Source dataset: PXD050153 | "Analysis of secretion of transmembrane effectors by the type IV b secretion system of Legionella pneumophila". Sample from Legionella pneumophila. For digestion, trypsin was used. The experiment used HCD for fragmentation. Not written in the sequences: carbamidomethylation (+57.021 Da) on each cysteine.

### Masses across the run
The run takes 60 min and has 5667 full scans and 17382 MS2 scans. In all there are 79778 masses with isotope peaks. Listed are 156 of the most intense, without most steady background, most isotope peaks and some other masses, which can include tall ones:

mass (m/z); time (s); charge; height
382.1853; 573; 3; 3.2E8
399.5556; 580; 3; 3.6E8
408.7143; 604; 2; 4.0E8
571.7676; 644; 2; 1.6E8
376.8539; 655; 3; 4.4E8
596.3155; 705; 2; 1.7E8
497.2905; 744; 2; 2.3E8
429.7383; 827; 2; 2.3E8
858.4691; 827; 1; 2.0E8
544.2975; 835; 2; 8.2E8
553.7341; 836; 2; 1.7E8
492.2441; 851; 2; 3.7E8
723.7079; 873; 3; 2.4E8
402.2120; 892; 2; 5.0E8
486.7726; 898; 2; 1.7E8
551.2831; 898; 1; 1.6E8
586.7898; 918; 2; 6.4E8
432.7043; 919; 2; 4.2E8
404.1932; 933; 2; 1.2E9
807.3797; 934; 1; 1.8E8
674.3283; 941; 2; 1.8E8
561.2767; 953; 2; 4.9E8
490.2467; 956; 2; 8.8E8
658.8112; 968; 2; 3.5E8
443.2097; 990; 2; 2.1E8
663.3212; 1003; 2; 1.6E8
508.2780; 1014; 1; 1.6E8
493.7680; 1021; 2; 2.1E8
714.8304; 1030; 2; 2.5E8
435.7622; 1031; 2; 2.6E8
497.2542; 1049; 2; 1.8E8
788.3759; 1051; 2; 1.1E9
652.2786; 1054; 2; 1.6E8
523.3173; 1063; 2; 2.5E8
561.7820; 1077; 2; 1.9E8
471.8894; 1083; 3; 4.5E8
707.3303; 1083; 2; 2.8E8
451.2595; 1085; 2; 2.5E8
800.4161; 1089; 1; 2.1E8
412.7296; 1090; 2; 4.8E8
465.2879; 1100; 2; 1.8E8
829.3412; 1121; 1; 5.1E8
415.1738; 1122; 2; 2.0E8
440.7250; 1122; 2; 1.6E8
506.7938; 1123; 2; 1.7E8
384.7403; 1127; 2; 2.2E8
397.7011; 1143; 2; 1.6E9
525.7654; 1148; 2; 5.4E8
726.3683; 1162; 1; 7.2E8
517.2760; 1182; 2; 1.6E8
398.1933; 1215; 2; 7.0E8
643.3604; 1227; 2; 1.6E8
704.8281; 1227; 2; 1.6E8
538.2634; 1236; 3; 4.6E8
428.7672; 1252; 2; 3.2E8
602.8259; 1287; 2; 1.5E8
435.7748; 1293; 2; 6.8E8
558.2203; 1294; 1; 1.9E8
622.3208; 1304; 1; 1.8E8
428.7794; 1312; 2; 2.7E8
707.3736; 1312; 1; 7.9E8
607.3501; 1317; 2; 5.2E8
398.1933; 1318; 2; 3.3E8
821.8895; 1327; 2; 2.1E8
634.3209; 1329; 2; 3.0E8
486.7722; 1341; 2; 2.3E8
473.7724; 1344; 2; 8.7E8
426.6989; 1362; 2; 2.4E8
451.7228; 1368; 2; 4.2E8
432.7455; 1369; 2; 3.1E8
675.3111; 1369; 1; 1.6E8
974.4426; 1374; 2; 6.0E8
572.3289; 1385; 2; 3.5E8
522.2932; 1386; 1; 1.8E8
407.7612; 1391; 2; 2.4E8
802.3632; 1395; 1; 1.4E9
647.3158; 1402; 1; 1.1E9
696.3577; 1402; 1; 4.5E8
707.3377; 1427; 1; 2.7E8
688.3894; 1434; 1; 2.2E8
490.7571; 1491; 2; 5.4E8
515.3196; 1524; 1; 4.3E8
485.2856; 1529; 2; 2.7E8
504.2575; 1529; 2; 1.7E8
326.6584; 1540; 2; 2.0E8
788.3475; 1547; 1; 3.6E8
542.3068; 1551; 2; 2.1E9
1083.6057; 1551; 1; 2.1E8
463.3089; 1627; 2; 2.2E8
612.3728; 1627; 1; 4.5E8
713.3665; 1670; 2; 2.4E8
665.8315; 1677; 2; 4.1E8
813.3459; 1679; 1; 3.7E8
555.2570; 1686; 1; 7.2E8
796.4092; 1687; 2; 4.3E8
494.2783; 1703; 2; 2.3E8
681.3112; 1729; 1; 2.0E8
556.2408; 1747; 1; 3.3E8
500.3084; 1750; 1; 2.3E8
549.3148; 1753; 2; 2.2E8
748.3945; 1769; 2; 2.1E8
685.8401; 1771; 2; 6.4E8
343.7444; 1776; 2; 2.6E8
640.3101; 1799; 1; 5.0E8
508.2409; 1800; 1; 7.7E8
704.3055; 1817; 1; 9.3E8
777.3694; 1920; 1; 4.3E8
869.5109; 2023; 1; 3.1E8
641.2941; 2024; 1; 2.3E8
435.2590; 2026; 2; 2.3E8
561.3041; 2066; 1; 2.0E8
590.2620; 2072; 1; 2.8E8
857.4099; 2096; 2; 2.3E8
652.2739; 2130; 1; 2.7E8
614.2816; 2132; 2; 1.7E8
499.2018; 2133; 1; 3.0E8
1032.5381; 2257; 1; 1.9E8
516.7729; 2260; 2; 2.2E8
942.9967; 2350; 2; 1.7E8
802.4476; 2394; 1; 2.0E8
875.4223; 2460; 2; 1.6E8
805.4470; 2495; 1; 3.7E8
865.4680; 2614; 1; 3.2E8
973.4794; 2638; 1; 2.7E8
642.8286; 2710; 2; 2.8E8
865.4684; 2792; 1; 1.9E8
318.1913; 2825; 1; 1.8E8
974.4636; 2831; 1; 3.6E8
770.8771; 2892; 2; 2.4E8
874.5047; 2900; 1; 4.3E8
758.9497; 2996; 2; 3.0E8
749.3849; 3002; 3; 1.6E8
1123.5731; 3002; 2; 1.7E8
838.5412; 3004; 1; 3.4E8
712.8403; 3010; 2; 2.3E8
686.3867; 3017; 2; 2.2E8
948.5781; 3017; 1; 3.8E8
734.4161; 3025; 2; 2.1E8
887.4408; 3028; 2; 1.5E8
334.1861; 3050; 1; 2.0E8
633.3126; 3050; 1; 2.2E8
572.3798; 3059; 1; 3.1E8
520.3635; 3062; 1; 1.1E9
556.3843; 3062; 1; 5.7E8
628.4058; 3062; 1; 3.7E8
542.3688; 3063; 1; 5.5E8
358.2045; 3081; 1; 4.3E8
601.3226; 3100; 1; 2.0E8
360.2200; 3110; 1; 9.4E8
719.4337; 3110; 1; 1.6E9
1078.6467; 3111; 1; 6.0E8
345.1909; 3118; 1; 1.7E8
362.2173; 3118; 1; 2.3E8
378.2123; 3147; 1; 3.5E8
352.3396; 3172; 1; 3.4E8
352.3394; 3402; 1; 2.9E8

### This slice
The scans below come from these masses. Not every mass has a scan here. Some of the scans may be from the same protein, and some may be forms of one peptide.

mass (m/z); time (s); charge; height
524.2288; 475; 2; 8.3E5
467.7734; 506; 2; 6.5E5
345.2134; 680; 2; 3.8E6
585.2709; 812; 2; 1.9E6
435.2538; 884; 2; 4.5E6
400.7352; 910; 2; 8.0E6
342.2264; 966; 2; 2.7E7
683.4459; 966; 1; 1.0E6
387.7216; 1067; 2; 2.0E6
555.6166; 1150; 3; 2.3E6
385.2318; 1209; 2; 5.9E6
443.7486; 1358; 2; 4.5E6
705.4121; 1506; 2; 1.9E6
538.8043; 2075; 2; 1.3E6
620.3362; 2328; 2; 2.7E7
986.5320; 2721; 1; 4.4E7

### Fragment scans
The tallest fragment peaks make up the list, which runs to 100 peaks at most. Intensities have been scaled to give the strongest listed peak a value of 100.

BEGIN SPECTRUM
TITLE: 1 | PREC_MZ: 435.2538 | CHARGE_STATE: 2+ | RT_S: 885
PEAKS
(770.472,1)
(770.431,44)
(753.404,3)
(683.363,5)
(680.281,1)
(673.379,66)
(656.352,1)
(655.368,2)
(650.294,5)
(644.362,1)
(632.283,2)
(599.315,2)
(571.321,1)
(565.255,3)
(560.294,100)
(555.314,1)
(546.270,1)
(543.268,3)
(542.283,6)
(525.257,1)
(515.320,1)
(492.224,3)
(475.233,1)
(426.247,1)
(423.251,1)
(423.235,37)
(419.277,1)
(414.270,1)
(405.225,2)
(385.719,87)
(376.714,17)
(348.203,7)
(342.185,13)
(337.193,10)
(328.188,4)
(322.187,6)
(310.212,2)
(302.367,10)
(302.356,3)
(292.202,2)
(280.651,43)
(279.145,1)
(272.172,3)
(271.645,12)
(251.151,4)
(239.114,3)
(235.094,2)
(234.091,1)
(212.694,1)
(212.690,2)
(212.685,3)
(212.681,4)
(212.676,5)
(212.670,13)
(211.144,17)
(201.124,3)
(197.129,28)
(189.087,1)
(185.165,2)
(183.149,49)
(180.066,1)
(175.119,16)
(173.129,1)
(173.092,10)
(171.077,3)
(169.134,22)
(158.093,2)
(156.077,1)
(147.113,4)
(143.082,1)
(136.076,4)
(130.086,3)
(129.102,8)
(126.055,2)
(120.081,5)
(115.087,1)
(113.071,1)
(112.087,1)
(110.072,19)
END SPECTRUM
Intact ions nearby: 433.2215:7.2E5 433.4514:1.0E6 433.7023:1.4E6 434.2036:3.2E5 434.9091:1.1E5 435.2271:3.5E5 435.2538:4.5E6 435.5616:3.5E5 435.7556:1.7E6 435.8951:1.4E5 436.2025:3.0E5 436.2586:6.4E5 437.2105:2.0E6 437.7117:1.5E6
Likeliest peptide: VPLHTFR [very strong]
Protein: Small ribosomal subunit protein uS3 (rpsC, Q5ZYN7)
Peak identities:
m/z 110.072: imm H
m/z 112.087: imm R-NH3
m/z 120.081: imm F
m/z 158.093: y1-NH3
m/z 169.134: a2
m/z 175.119: y1
m/z 183.149: PL-CO internal
m/z 197.129: b2
m/z 211.144: PL internal
m/z 239.114: HT internal
m/z 251.151: LH internal
m/z 271.645: y4-H2O(2+)
m/z 280.651: y4(2+)
m/z 292.202: b3-H2O
m/z 310.212: b3
m/z 322.187: y2
m/z 328.188: y5-H2O(2+)
m/z 337.193: y5(2+)
m/z 348.203: PLH internal
m/z 376.714: y6-H2O(2+)
m/z 385.719: y6(2+)
m/z 405.225: y3-H2O
m/z 423.235: y3
m/z 426.247: prec-H2O(2+)
m/z 542.283: y4-H2O
m/z 543.268: y4-NH3
m/z 560.294: y4
m/z 655.368: y5-H2O
m/z 656.352: y5-NH3
m/z 673.379: y5
m/z 753.404: y6-NH3
m/z 770.431: y6

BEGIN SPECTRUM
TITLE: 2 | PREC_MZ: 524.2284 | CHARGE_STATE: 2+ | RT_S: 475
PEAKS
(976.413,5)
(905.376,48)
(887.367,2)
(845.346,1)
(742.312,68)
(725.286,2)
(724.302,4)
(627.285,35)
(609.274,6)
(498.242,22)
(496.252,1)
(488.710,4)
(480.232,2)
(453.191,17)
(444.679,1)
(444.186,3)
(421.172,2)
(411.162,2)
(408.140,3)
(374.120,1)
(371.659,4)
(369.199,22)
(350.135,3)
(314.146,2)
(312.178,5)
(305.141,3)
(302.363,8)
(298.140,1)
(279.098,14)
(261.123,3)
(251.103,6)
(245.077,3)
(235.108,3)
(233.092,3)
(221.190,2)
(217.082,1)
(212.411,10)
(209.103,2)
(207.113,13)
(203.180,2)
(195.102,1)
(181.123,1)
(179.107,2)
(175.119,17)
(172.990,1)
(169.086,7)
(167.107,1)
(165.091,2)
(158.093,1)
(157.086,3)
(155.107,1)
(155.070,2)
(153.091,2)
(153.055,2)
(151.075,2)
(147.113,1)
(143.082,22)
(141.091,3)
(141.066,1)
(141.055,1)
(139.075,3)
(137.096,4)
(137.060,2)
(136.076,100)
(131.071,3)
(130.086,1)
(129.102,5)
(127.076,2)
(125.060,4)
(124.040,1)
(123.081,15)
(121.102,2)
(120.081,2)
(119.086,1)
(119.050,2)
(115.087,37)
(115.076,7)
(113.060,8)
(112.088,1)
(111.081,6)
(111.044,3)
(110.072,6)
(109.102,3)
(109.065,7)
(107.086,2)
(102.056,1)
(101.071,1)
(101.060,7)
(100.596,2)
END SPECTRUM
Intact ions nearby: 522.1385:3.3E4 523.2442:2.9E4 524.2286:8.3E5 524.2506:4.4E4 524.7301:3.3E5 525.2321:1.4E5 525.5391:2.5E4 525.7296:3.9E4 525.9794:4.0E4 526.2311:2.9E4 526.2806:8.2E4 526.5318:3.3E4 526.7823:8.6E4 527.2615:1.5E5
Likeliest peptide: no reliable match

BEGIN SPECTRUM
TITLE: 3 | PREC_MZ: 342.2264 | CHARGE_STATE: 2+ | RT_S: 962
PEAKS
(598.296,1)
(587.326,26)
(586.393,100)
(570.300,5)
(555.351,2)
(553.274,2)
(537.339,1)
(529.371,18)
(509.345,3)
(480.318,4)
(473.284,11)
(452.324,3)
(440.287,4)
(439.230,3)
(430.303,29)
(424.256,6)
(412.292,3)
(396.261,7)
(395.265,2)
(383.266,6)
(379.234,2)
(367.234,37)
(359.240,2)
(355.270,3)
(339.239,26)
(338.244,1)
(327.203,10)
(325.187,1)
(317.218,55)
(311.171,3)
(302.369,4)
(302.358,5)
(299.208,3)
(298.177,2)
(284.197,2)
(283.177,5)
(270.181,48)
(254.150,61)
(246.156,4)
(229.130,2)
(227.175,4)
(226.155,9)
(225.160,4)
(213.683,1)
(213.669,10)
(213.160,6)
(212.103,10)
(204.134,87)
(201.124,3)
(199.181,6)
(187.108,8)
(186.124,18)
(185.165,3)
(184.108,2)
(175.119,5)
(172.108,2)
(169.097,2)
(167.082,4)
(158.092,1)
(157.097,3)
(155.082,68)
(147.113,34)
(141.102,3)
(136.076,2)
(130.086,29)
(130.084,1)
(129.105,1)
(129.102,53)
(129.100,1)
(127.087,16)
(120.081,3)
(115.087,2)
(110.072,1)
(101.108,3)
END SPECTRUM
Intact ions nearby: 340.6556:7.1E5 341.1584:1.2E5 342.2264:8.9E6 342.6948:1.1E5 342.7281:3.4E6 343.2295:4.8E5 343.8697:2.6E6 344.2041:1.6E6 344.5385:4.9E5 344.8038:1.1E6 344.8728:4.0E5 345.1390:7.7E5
Likeliest peptide: PGVIIGK [very strong]
Protein: Small ribosomal subunit protein uS3 (rpsC, Q5ZYN7)
Peak identities:
m/z 101.108: imm K
m/z 127.087: a2
m/z 129.102: y1-H2O
m/z 130.086: y1-NH3
m/z 147.113: y1
m/z 155.082: b2
m/z 157.097: GV internal
m/z 185.165: VI-CO internal
m/z 186.124: y2-H2O
m/z 187.108: y2-NH3
m/z 199.181: II-CO internal
m/z 204.134: y2
m/z 213.160: VI internal
m/z 226.155: a3
m/z 227.175: II internal
m/z 254.150: b3
m/z 270.181: GVI internal
m/z 284.197: IIG internal
m/z 299.208: y3-H2O
m/z 317.218: y3
m/z 339.239: a4
m/z 367.234: b4
m/z 383.266: GVII internal
m/z 412.292: y4-H2O
m/z 430.303: y4
m/z 452.324: a5
m/z 480.318: b5
m/z 509.345: a6
m/z 529.371: y5
m/z 537.339: b6
m/z 586.393: y6

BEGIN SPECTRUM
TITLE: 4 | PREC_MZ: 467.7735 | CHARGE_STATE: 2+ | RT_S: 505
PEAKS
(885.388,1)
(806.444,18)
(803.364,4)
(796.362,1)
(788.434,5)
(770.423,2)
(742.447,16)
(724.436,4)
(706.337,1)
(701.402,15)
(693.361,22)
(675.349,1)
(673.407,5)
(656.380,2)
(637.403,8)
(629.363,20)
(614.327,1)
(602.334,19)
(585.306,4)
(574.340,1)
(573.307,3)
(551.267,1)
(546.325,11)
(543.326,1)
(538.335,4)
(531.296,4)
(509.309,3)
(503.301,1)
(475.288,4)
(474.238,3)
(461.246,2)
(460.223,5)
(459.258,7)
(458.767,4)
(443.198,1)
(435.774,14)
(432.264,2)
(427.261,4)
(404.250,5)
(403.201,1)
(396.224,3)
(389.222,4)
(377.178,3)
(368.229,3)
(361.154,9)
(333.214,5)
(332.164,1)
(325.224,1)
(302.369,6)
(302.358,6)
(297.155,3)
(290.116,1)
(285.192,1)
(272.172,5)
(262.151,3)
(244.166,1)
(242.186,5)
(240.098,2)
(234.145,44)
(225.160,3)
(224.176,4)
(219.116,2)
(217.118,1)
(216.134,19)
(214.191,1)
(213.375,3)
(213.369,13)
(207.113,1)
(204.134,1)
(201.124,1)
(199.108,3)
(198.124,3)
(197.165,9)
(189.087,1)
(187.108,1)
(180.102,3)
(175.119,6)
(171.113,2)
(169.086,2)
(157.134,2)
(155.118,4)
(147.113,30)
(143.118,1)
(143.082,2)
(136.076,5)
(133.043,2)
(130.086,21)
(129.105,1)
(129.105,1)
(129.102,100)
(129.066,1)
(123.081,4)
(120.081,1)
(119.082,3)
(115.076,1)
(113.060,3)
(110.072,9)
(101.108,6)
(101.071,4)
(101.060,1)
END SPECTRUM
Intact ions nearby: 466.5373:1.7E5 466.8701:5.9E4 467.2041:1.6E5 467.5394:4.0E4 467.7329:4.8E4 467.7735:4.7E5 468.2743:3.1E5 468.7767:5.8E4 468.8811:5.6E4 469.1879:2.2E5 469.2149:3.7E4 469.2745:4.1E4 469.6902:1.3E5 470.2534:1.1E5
Likeliest peptide: KLM[Oxidation]AAAVSK [very strong]
Protein: Small ribosomal subunit protein uS3 (rpsC, Q5ZYN7)
Peak identities:
m/z 101.108: a1
m/z 129.102: y1-H2O
m/z 130.086: y1-NH3
m/z 143.082: AA internal
m/z 143.118: AV-CO internal
m/z 147.113: y1
m/z 171.113: AV internal
m/z 187.108: VS internal
m/z 214.191: a2
m/z 216.134: y2-H2O
m/z 217.118: y2-NH3
m/z 224.176: b2-H2O
m/z 225.160: b2-NH3
m/z 234.145: y2
m/z 242.186: b2
m/z 290.116: M[Oxidation]AA internal
m/z 325.224: b3-CH4SO
m/z 332.164: LM[Oxidation]A internal
m/z 333.214: y3
m/z 361.154: M[Oxidation]AAA internal
m/z 389.222: b3
m/z 403.201: LM[Oxidation]AA internal
m/z 404.250: y4
m/z 435.774: prec-CH4SO(2+)
m/z 458.767: prec-H2O(2+)
m/z 459.258: prec-NH3(2+)
m/z 475.288: y5
m/z 503.301: a5
m/z 531.296: b5
m/z 538.335: b6-CH4SO
m/z 546.325: y6
m/z 574.340: a6
m/z 585.306: b6-NH3
m/z 602.334: b6
m/z 629.363: y7-CH4SO
m/z 637.403: b7-CH4SO
m/z 673.407: a7
m/z 675.349: y7-H2O
m/z 693.361: y7
m/z 701.402: b7
m/z 724.436: b8-CH4SO
m/z 742.447: y8-CH4SO
m/z 770.423: b8-H2O
m/z 788.434: b8
m/z 806.444: y8

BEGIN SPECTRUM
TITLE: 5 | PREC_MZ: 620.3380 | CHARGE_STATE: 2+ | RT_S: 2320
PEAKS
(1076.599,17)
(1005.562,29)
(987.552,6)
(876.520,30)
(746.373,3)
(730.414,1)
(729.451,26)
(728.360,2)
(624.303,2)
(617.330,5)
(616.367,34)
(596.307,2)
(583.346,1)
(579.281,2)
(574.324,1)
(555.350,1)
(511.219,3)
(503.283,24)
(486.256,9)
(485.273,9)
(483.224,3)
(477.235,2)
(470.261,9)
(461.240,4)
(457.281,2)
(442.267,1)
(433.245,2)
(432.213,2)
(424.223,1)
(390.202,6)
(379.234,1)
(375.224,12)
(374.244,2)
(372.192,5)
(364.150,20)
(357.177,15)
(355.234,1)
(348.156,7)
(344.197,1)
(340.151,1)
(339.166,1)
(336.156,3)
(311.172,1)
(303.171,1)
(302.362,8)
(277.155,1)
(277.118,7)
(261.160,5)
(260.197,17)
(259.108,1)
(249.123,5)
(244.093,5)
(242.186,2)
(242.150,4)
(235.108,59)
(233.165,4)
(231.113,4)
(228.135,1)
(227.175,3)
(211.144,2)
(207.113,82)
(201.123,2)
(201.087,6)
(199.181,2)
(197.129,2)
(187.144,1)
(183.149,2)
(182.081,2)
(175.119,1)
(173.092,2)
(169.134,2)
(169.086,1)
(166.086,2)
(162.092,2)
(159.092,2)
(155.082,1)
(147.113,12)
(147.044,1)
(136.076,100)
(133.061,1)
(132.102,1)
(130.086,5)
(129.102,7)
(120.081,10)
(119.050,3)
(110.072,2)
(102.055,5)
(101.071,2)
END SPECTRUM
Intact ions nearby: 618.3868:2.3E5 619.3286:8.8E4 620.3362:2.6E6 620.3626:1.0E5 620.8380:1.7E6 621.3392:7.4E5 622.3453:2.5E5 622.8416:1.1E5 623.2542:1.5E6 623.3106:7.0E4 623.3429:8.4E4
Likeliest peptide: YAEFLIQDIK [very strong]
Protein: Small ribosomal subunit protein uS3 (rpsC, Q5ZYN7)
Peak identities:
m/z 101.071: imm Q
m/z 102.055: imm E
m/z 120.081: imm F
m/z 129.102: y1-H2O
m/z 130.086: y1-NH3
m/z 136.076: imm Y
m/z 147.113: y1
m/z 173.092: AE-CO internal
m/z 199.181: LI-CO internal
m/z 201.087: AE internal
m/z 207.113: a2
m/z 227.175: LI internal
m/z 233.165: FL-CO internal
m/z 235.108: b2
m/z 242.150: IQ internal
m/z 242.186: y2-H2O
m/z 244.093: QD internal
m/z 249.123: EF-CO internal
m/z 259.108: EF-H2O internal
m/z 260.197: y2
m/z 261.160: FL internal
m/z 277.118: EF internal
m/z 336.156: a3
m/z 348.156: AEF internal
m/z 355.234: LIQ internal
m/z 357.177: IQD internal
m/z 364.150: b3
m/z 372.192: EFL-H2O internal
m/z 374.244: FLI internal
m/z 375.224: y3
m/z 390.202: EFL internal
m/z 461.240: AEFL internal
m/z 470.261: LIQD internal
m/z 483.224: a4
m/z 485.273: y4-H2O
m/z 486.256: y4-NH3
m/z 503.283: y4
m/z 511.219: b4
m/z 596.307: a5
m/z 616.367: y5
m/z 624.303: b5
m/z 729.451: y6
m/z 876.520: y7
m/z 987.552: y8-H2O
m/z 1005.562: y8
m/z 1076.599: y9

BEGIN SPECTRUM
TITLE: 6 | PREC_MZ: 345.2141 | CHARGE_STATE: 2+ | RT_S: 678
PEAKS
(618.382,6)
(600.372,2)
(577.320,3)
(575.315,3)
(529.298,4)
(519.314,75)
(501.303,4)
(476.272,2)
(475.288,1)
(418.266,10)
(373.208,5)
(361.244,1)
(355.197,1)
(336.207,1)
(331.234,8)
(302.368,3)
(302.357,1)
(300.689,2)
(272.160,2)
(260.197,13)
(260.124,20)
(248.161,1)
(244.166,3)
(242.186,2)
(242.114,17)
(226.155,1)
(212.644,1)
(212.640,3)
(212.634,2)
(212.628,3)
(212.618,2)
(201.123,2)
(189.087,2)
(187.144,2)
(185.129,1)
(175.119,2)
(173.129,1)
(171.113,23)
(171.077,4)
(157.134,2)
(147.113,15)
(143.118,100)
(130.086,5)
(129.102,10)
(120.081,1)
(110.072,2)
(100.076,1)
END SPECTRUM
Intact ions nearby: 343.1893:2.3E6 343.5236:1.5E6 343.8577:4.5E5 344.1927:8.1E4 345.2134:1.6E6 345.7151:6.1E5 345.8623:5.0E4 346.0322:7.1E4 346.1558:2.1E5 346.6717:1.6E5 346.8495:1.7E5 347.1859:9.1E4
Likeliest peptide: AVTSALK [very strong]
Protein: Small ribosomal subunit protein uS3 (rpsC, Q5ZYN7)
Peak identities:
m/z 129.102: y1-H2O
m/z 130.086: y1-NH3
m/z 143.118: a2
m/z 147.113: y1
m/z 157.134: AL-CO internal
m/z 171.077: TS-H2O internal
m/z 171.113: b2
m/z 185.129: AL internal
m/z 189.087: TS internal
m/z 201.123: y4-NH3(2+)
m/z 242.114: TSA-H2O internal
m/z 242.186: y2-H2O
m/z 244.166: a3
m/z 260.124: TSA internal
m/z 260.197: y2
m/z 272.160: b3
m/z 300.689: y6-H2O(2+)
m/z 331.234: y3
m/z 336.207: prec-H2O(2+)
m/z 373.208: TSAL internal
m/z 418.266: y4
m/z 501.303: y5-H2O
m/z 519.314: y5
m/z 600.372: y6-H2O
m/z 618.382: y6

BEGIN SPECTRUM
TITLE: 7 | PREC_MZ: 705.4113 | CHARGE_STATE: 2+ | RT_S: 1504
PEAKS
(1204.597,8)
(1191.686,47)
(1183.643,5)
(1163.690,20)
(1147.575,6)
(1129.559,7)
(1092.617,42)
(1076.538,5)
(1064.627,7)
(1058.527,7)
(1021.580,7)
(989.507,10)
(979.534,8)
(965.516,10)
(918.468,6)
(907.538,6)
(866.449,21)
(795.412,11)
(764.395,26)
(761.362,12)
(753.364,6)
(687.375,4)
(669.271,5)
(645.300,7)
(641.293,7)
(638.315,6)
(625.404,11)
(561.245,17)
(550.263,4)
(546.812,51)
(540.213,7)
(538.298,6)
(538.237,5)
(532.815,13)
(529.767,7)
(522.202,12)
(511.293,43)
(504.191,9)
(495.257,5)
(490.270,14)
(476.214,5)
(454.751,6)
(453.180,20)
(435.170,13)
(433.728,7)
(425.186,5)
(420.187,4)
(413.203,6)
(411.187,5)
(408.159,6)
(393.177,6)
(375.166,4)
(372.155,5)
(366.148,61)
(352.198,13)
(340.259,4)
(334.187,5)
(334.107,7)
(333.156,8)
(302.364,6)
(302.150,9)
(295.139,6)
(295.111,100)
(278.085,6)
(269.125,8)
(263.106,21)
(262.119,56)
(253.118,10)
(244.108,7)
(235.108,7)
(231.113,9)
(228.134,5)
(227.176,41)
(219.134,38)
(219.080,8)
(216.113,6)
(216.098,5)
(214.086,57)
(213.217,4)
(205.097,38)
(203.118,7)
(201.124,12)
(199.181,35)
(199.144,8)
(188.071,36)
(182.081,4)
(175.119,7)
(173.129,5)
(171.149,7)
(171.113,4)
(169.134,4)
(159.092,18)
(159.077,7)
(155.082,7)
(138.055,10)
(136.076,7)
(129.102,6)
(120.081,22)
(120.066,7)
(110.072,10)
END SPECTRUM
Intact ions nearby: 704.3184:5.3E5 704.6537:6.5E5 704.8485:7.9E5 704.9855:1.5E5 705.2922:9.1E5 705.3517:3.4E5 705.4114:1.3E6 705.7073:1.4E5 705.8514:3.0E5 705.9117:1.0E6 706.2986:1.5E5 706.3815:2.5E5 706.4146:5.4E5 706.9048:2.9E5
Likeliest peptide: ILIERPANNAVVT [very strong]
Protein: Small ribosomal subunit protein uS3 (rpsC, Q5ZYN7)
Peak identities:
m/z 120.066: y1
m/z 199.181: a2
m/z 201.124: y2-H2O
m/z 219.134: y2
m/z 227.176: b2
m/z 340.259: b3
m/z 511.293: b9(2+)
m/z 538.298: b10-NH3(2+)
m/z 546.812: b10(2+)
m/z 625.404: b5
m/z 907.538: b8
m/z 1021.580: b9
m/z 1064.627: a10
m/z 1092.617: b10
m/z 1163.690: a11
m/z 1183.643: y11
m/z 1191.686: b11

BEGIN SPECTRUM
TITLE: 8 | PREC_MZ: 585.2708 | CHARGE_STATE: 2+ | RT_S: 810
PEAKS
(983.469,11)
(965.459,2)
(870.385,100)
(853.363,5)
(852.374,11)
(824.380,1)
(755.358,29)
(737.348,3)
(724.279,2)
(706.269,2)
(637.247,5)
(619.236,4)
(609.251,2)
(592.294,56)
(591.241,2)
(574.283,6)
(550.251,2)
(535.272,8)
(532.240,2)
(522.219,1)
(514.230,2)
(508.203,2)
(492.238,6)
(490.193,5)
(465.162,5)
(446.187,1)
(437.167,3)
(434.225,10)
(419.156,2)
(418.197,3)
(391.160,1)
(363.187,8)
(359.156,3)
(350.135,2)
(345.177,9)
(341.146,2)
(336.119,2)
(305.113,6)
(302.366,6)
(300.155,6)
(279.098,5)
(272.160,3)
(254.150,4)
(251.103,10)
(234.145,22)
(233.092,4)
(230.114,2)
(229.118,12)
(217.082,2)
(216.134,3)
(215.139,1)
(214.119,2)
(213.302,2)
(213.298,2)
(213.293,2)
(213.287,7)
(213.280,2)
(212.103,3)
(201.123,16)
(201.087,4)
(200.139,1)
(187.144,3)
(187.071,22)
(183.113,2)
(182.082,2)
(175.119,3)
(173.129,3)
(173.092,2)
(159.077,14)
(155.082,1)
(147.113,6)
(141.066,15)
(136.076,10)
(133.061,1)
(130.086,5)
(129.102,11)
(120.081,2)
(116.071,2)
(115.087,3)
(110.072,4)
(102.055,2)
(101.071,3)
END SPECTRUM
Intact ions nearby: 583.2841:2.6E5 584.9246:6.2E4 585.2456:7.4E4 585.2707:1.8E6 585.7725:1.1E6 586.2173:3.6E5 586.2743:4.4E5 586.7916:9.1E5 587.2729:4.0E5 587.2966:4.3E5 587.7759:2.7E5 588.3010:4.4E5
Likeliest peptide: ADIDYGTAESK [very strong]
Protein: Small ribosomal subunit protein uS3 (rpsC, Q5ZYN7)
Peak identities:
m/z 102.055: imm E
m/z 129.102: y1-H2O
m/z 130.086: y1-NH3
m/z 136.076: imm Y
m/z 147.113: y1
m/z 155.082: TA-H2O internal
m/z 159.077: a2
m/z 173.092: TA internal
m/z 187.071: b2
m/z 201.087: AE internal
m/z 201.123: DI-CO internal
m/z 212.103: GTA-H2O internal
m/z 216.134: y2-H2O
m/z 217.082: ES internal
m/z 229.118: DI internal
m/z 230.114: GTA internal
m/z 234.145: y2
m/z 251.103: DY-CO internal
m/z 272.160: a3
m/z 279.098: DY internal
m/z 300.155: b3
m/z 336.119: DYG internal
m/z 345.177: y3-H2O
m/z 359.156: GTAE internal
m/z 363.187: y3
m/z 434.225: y4
m/z 437.167: DYGT internal
m/z 492.238: y9(2+)
m/z 535.272: y5
m/z 574.283: y6-H2O
m/z 592.294: y6
m/z 737.348: y7-H2O
m/z 755.358: y7
m/z 852.374: y8-H2O
m/z 853.363: y8-NH3
m/z 870.385: y8
m/z 965.459: y9-H2O
m/z 983.469: y9

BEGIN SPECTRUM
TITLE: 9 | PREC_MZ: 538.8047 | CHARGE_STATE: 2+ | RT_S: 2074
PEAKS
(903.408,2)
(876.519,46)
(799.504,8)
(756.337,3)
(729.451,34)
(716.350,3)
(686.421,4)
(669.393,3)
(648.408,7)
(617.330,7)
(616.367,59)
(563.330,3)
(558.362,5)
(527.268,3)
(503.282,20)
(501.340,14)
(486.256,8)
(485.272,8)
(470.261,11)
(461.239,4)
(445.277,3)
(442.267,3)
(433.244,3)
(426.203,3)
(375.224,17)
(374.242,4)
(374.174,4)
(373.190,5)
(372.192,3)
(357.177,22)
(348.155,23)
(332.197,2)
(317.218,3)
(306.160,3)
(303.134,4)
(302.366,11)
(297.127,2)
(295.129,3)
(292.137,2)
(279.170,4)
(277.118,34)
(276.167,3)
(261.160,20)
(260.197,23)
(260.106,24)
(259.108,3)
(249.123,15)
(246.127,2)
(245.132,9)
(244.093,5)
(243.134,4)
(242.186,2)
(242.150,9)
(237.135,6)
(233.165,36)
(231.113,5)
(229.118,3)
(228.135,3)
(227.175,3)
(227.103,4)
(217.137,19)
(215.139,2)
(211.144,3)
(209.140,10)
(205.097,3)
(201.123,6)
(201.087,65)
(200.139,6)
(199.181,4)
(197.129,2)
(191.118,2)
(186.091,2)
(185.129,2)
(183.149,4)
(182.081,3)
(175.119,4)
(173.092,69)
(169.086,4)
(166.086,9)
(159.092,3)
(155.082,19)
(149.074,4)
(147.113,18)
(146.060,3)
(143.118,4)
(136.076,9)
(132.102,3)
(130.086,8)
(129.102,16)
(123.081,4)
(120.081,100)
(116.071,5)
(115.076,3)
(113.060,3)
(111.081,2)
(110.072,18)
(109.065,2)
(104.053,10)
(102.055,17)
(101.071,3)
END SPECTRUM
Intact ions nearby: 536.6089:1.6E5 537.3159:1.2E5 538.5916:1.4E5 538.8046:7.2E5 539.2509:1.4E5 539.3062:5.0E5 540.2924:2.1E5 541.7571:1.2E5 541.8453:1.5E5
Compared with scan 5, the neutral mass is about 163.07 Da lighter. Recurring here: that scan's y1, y2, y3, y4, y5, y6 and y7. Shifted by that mass: that scan's b3 to 201.087 (b2 here), b4 to 348.155 (b3 here), b5 to 461.239 (b4 here).
Likeliest peptide: AEFLIQDIK [very strong]
Protein: Small ribosomal subunit protein uS3 (rpsC, Q5ZYN7)
Peak identities:
m/z 101.071: imm Q
m/z 102.055: imm E
m/z 120.081: imm F
m/z 129.102: y1-H2O
m/z 130.086: y1-NH3
m/z 147.113: y1
m/z 173.092: a2
m/z 199.181: LI-CO internal
m/z 201.087: b2
m/z 201.123: DI-CO internal
m/z 227.175: LI internal
m/z 229.118: DI internal
m/z 233.165: FL-CO internal
m/z 242.150: IQ internal
m/z 242.186: y2-H2O
m/z 244.093: QD internal
m/z 249.123: EF-CO internal
m/z 259.108: EF-H2O internal
m/z 260.197: y2
m/z 261.160: FL internal
m/z 277.118: EF internal
m/z 348.155: b3
m/z 357.177: IQD internal
m/z 374.242: FLI internal
m/z 375.224: y3
m/z 433.244: a4
m/z 461.239: b4
m/z 470.261: LIQD internal
m/z 485.272: y4-H2O
m/z 486.256: y4-NH3
m/z 503.282: y4
m/z 616.367: y5
m/z 729.451: y6
m/z 876.519: y7

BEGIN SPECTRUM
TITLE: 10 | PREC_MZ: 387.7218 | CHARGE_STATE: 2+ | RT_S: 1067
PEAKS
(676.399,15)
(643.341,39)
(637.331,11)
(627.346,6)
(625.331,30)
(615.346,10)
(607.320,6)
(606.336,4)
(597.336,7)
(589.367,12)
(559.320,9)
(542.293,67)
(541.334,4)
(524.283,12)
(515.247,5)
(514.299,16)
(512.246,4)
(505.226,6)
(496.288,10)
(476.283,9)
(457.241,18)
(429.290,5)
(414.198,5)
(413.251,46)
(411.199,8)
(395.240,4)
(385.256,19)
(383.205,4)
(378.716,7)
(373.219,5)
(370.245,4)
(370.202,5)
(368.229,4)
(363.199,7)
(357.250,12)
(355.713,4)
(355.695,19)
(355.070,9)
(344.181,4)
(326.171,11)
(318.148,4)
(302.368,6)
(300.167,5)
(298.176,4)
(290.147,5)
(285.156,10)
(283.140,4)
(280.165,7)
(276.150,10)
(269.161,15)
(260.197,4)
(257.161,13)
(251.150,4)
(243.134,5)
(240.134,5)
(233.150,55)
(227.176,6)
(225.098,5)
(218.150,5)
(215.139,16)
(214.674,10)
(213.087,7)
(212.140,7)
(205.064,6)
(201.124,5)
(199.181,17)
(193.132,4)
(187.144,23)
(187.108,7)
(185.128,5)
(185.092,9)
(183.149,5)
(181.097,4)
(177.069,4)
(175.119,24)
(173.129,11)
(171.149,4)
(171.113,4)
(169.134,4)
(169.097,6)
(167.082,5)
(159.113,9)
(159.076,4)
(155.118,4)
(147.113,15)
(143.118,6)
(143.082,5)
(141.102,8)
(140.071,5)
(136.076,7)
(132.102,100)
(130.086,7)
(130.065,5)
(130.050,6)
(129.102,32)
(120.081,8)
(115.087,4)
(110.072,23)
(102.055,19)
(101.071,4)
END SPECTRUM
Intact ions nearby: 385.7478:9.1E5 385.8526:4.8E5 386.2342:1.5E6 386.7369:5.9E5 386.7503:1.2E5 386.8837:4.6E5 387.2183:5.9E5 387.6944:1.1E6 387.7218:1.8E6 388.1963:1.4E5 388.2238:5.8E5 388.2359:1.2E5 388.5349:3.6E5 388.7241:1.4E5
Likeliest peptide: KGGGIETL [strong]
Protein: Small ribosomal subunit protein uS3 (rpsC, Q5ZYN7)
Peak identities:
m/z 102.055: imm E
m/z 132.102: y1
m/z 169.097: b2-NH3
m/z 215.139: y2-H2O
m/z 233.150: y2
m/z 283.140: b4-NH3
m/z 285.156: GGGI internal
m/z 300.167: b4
m/z 344.181: y3-H2O
m/z 378.716: prec-H2O(2+)
m/z 385.256: a5
m/z 395.240: b5-H2O
m/z 413.251: b5
m/z 514.299: a6
m/z 524.283: b6-H2O
m/z 542.293: b6
m/z 615.346: a7
m/z 625.331: b7-H2O
m/z 643.341: b7

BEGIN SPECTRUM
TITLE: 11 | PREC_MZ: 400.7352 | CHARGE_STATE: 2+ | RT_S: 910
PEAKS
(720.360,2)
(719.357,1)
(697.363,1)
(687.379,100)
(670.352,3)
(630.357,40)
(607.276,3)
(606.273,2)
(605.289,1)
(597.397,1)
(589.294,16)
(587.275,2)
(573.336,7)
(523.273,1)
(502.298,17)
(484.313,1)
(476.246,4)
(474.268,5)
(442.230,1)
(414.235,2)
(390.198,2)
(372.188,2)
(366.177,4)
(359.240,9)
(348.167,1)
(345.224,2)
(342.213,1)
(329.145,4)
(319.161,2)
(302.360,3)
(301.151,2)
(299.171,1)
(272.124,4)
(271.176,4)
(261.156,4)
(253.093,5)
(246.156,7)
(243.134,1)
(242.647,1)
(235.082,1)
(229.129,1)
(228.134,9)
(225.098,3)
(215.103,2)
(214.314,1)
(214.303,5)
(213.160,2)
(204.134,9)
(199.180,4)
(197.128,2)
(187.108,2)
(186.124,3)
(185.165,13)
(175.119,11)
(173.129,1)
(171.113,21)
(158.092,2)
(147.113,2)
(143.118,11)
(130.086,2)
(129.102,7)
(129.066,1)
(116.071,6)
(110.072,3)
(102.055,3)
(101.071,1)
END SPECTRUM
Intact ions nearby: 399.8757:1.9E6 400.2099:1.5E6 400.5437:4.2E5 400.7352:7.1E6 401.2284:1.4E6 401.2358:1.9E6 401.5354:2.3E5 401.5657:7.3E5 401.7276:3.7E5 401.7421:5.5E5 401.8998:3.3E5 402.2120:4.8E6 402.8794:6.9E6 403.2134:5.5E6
Likeliest peptide: LGGAE[Methyl]IAR [strong]
Protein: Small ribosomal subunit protein uS3 (rpsC, Q5ZYN7)
Peak identities:
m/z 101.071: GA-CO internal
m/z 129.066: GA internal
m/z 143.118: a2
m/z 158.092: y1-NH3
m/z 171.113: b2
m/z 175.119: y1
m/z 187.108: AE[Methyl]-CO internal
m/z 215.103: AE[Methyl] internal
m/z 228.134: b3
m/z 229.129: y2-NH3
m/z 242.647: y4-H2O(2+)
m/z 246.156: y2
m/z 271.176: a4
m/z 272.124: GAE[Methyl] internal
m/z 299.171: b4
m/z 329.145: GGAE[Methyl] internal
m/z 342.213: y3-NH3
m/z 359.240: y3
m/z 414.235: a5
m/z 442.230: b5
m/z 502.298: y4
m/z 573.336: y5
m/z 630.357: y6
m/z 670.352: y7-NH3
m/z 687.379: y7

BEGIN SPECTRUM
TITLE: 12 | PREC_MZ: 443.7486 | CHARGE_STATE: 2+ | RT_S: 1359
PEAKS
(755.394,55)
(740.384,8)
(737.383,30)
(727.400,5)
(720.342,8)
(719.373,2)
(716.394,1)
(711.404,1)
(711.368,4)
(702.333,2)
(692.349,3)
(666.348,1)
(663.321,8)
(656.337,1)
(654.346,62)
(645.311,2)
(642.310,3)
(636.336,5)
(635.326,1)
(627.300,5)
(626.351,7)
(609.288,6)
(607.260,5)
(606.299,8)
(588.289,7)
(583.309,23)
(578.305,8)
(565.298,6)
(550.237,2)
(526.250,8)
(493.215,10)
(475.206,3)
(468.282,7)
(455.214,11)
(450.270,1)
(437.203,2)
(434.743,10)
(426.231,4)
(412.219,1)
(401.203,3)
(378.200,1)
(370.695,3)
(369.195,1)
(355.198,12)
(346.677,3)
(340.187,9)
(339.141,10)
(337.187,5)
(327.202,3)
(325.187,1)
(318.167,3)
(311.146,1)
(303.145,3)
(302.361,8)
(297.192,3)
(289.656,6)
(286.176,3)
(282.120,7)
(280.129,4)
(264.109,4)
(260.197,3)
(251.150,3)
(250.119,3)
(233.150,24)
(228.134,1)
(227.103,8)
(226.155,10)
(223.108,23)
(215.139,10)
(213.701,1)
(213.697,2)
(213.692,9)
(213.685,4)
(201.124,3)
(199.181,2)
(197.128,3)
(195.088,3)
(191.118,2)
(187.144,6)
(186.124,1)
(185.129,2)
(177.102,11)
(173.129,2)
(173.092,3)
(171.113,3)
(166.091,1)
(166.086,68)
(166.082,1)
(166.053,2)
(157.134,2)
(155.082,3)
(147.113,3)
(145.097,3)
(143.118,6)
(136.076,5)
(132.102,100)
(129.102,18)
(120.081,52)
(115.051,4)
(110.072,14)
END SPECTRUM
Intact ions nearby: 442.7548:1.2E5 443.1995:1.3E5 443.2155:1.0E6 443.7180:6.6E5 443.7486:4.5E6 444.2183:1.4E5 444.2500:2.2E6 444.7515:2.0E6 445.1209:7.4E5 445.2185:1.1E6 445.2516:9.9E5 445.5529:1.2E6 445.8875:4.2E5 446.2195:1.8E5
Likeliest peptide: KPELDATL [very strong]
Protein: Small ribosomal subunit protein uS3 (rpsC, Q5ZYN7)
Peak identities:
m/z 132.102: y1
m/z 145.097: AT-CO internal
m/z 155.082: AT-H2O internal
m/z 173.092: AT internal
m/z 215.139: y2-H2O
m/z 226.155: b2
m/z 227.103: PE internal
m/z 233.150: y2
m/z 286.176: y3-H2O
m/z 327.202: a3
m/z 337.187: b3-H2O
m/z 340.187: PEL internal
m/z 355.198: b3
m/z 369.195: b7-H2O(2+)
m/z 378.200: b7(2+)
m/z 401.203: y4-H2O
m/z 434.743: prec-H2O(2+)
m/z 450.270: b4-H2O
m/z 455.214: PELD internal
m/z 468.282: b4
m/z 526.250: PELDA internal
m/z 565.298: b5-H2O
m/z 583.309: b5
m/z 626.351: a6
m/z 627.300: PELDAT internal
m/z 636.336: b6-H2O
m/z 654.346: b6
m/z 727.400: a7
m/z 737.383: b7-H2O
m/z 740.384: y7-H2O
m/z 755.394: b7

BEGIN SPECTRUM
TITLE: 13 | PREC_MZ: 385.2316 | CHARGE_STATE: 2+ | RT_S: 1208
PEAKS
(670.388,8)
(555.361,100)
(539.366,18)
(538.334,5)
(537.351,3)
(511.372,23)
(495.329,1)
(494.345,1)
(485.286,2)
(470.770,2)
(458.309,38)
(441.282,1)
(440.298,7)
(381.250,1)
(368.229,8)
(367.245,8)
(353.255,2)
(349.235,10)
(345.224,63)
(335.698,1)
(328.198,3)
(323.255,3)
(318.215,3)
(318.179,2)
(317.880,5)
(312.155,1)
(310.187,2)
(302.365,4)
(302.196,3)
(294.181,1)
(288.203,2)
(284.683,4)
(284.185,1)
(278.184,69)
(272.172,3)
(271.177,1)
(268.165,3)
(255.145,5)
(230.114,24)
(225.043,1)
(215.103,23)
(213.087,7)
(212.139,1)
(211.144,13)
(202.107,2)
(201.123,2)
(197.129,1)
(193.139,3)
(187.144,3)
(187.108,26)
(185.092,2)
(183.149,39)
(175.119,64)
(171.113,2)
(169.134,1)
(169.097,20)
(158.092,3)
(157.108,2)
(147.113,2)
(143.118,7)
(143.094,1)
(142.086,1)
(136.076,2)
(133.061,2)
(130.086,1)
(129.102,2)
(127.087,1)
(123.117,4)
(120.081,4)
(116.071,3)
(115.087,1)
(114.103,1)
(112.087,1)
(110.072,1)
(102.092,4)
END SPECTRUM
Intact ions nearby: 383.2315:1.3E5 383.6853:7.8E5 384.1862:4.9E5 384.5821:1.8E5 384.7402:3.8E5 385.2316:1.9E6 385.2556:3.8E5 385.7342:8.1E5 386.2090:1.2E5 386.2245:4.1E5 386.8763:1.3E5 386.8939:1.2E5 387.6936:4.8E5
Likeliest peptide: VN[Deamidated]PIGIR [very strong]
Protein: Small ribosomal subunit protein uS3 (rpsC, Q5ZYN7)
Peak identities:
m/z 112.087: imm R-NH3
m/z 143.118: IG-CO internal
m/z 157.108: y1-H2O
m/z 158.092: y1-NH3
m/z 171.113: IG internal
m/z 175.119: y1
m/z 183.149: PI-CO internal
m/z 185.092: N[Deamidated]P-CO internal
m/z 187.108: a2
m/z 211.144: PI internal
m/z 213.087: N[Deamidated]P internal
m/z 215.103: b2
m/z 268.165: PIG internal
m/z 271.177: y2-NH3
m/z 278.184: y5(2+)
m/z 288.203: y2
m/z 312.155: b3
m/z 328.198: y3-NH3
m/z 335.698: y6(2+)
m/z 345.224: y3
m/z 381.250: PIGI internal
m/z 440.298: y4-H2O
m/z 441.282: y4-NH3
m/z 458.309: y4
m/z 538.334: y5-NH3
m/z 555.361: y5
m/z 670.388: y6

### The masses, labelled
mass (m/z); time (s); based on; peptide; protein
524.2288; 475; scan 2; not assigned; -
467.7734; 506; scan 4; KLM[Oxidation]AAAVSK; rpsC
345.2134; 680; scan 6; AVTSALK; rpsC
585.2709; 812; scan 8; ADIDYGTAESK; rpsC
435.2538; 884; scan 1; VPLHTFR; rpsC
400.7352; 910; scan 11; LGGAE[Methyl]IAR; rpsC
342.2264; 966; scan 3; PGVIIGK; rpsC
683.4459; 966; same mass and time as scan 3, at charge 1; PGVIIGK; rpsC
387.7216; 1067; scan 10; KGGGIETL; rpsC
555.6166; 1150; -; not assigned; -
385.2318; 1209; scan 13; VN[Deamidated]PIGIR; rpsC
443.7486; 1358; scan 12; KPELDATL; rpsC
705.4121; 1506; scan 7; ILIERPANNAVVT; rpsC
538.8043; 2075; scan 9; AEFLIQDIK; rpsC
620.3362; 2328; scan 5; YAEFLIQDIK; rpsC
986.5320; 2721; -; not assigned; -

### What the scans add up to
- Scans 1, 3, 4, 5, 6, 7, 8, 9, 10, 11, 12 and 13: 12 peptides of Small ribosomal subunit protein uS3 (rpsC, Q5ZYN7). These scans cover residues 5-11, 28-37, 45-66, 72-86, 107-114, 136-142, 156-163 and 172-189 of its 218 residues.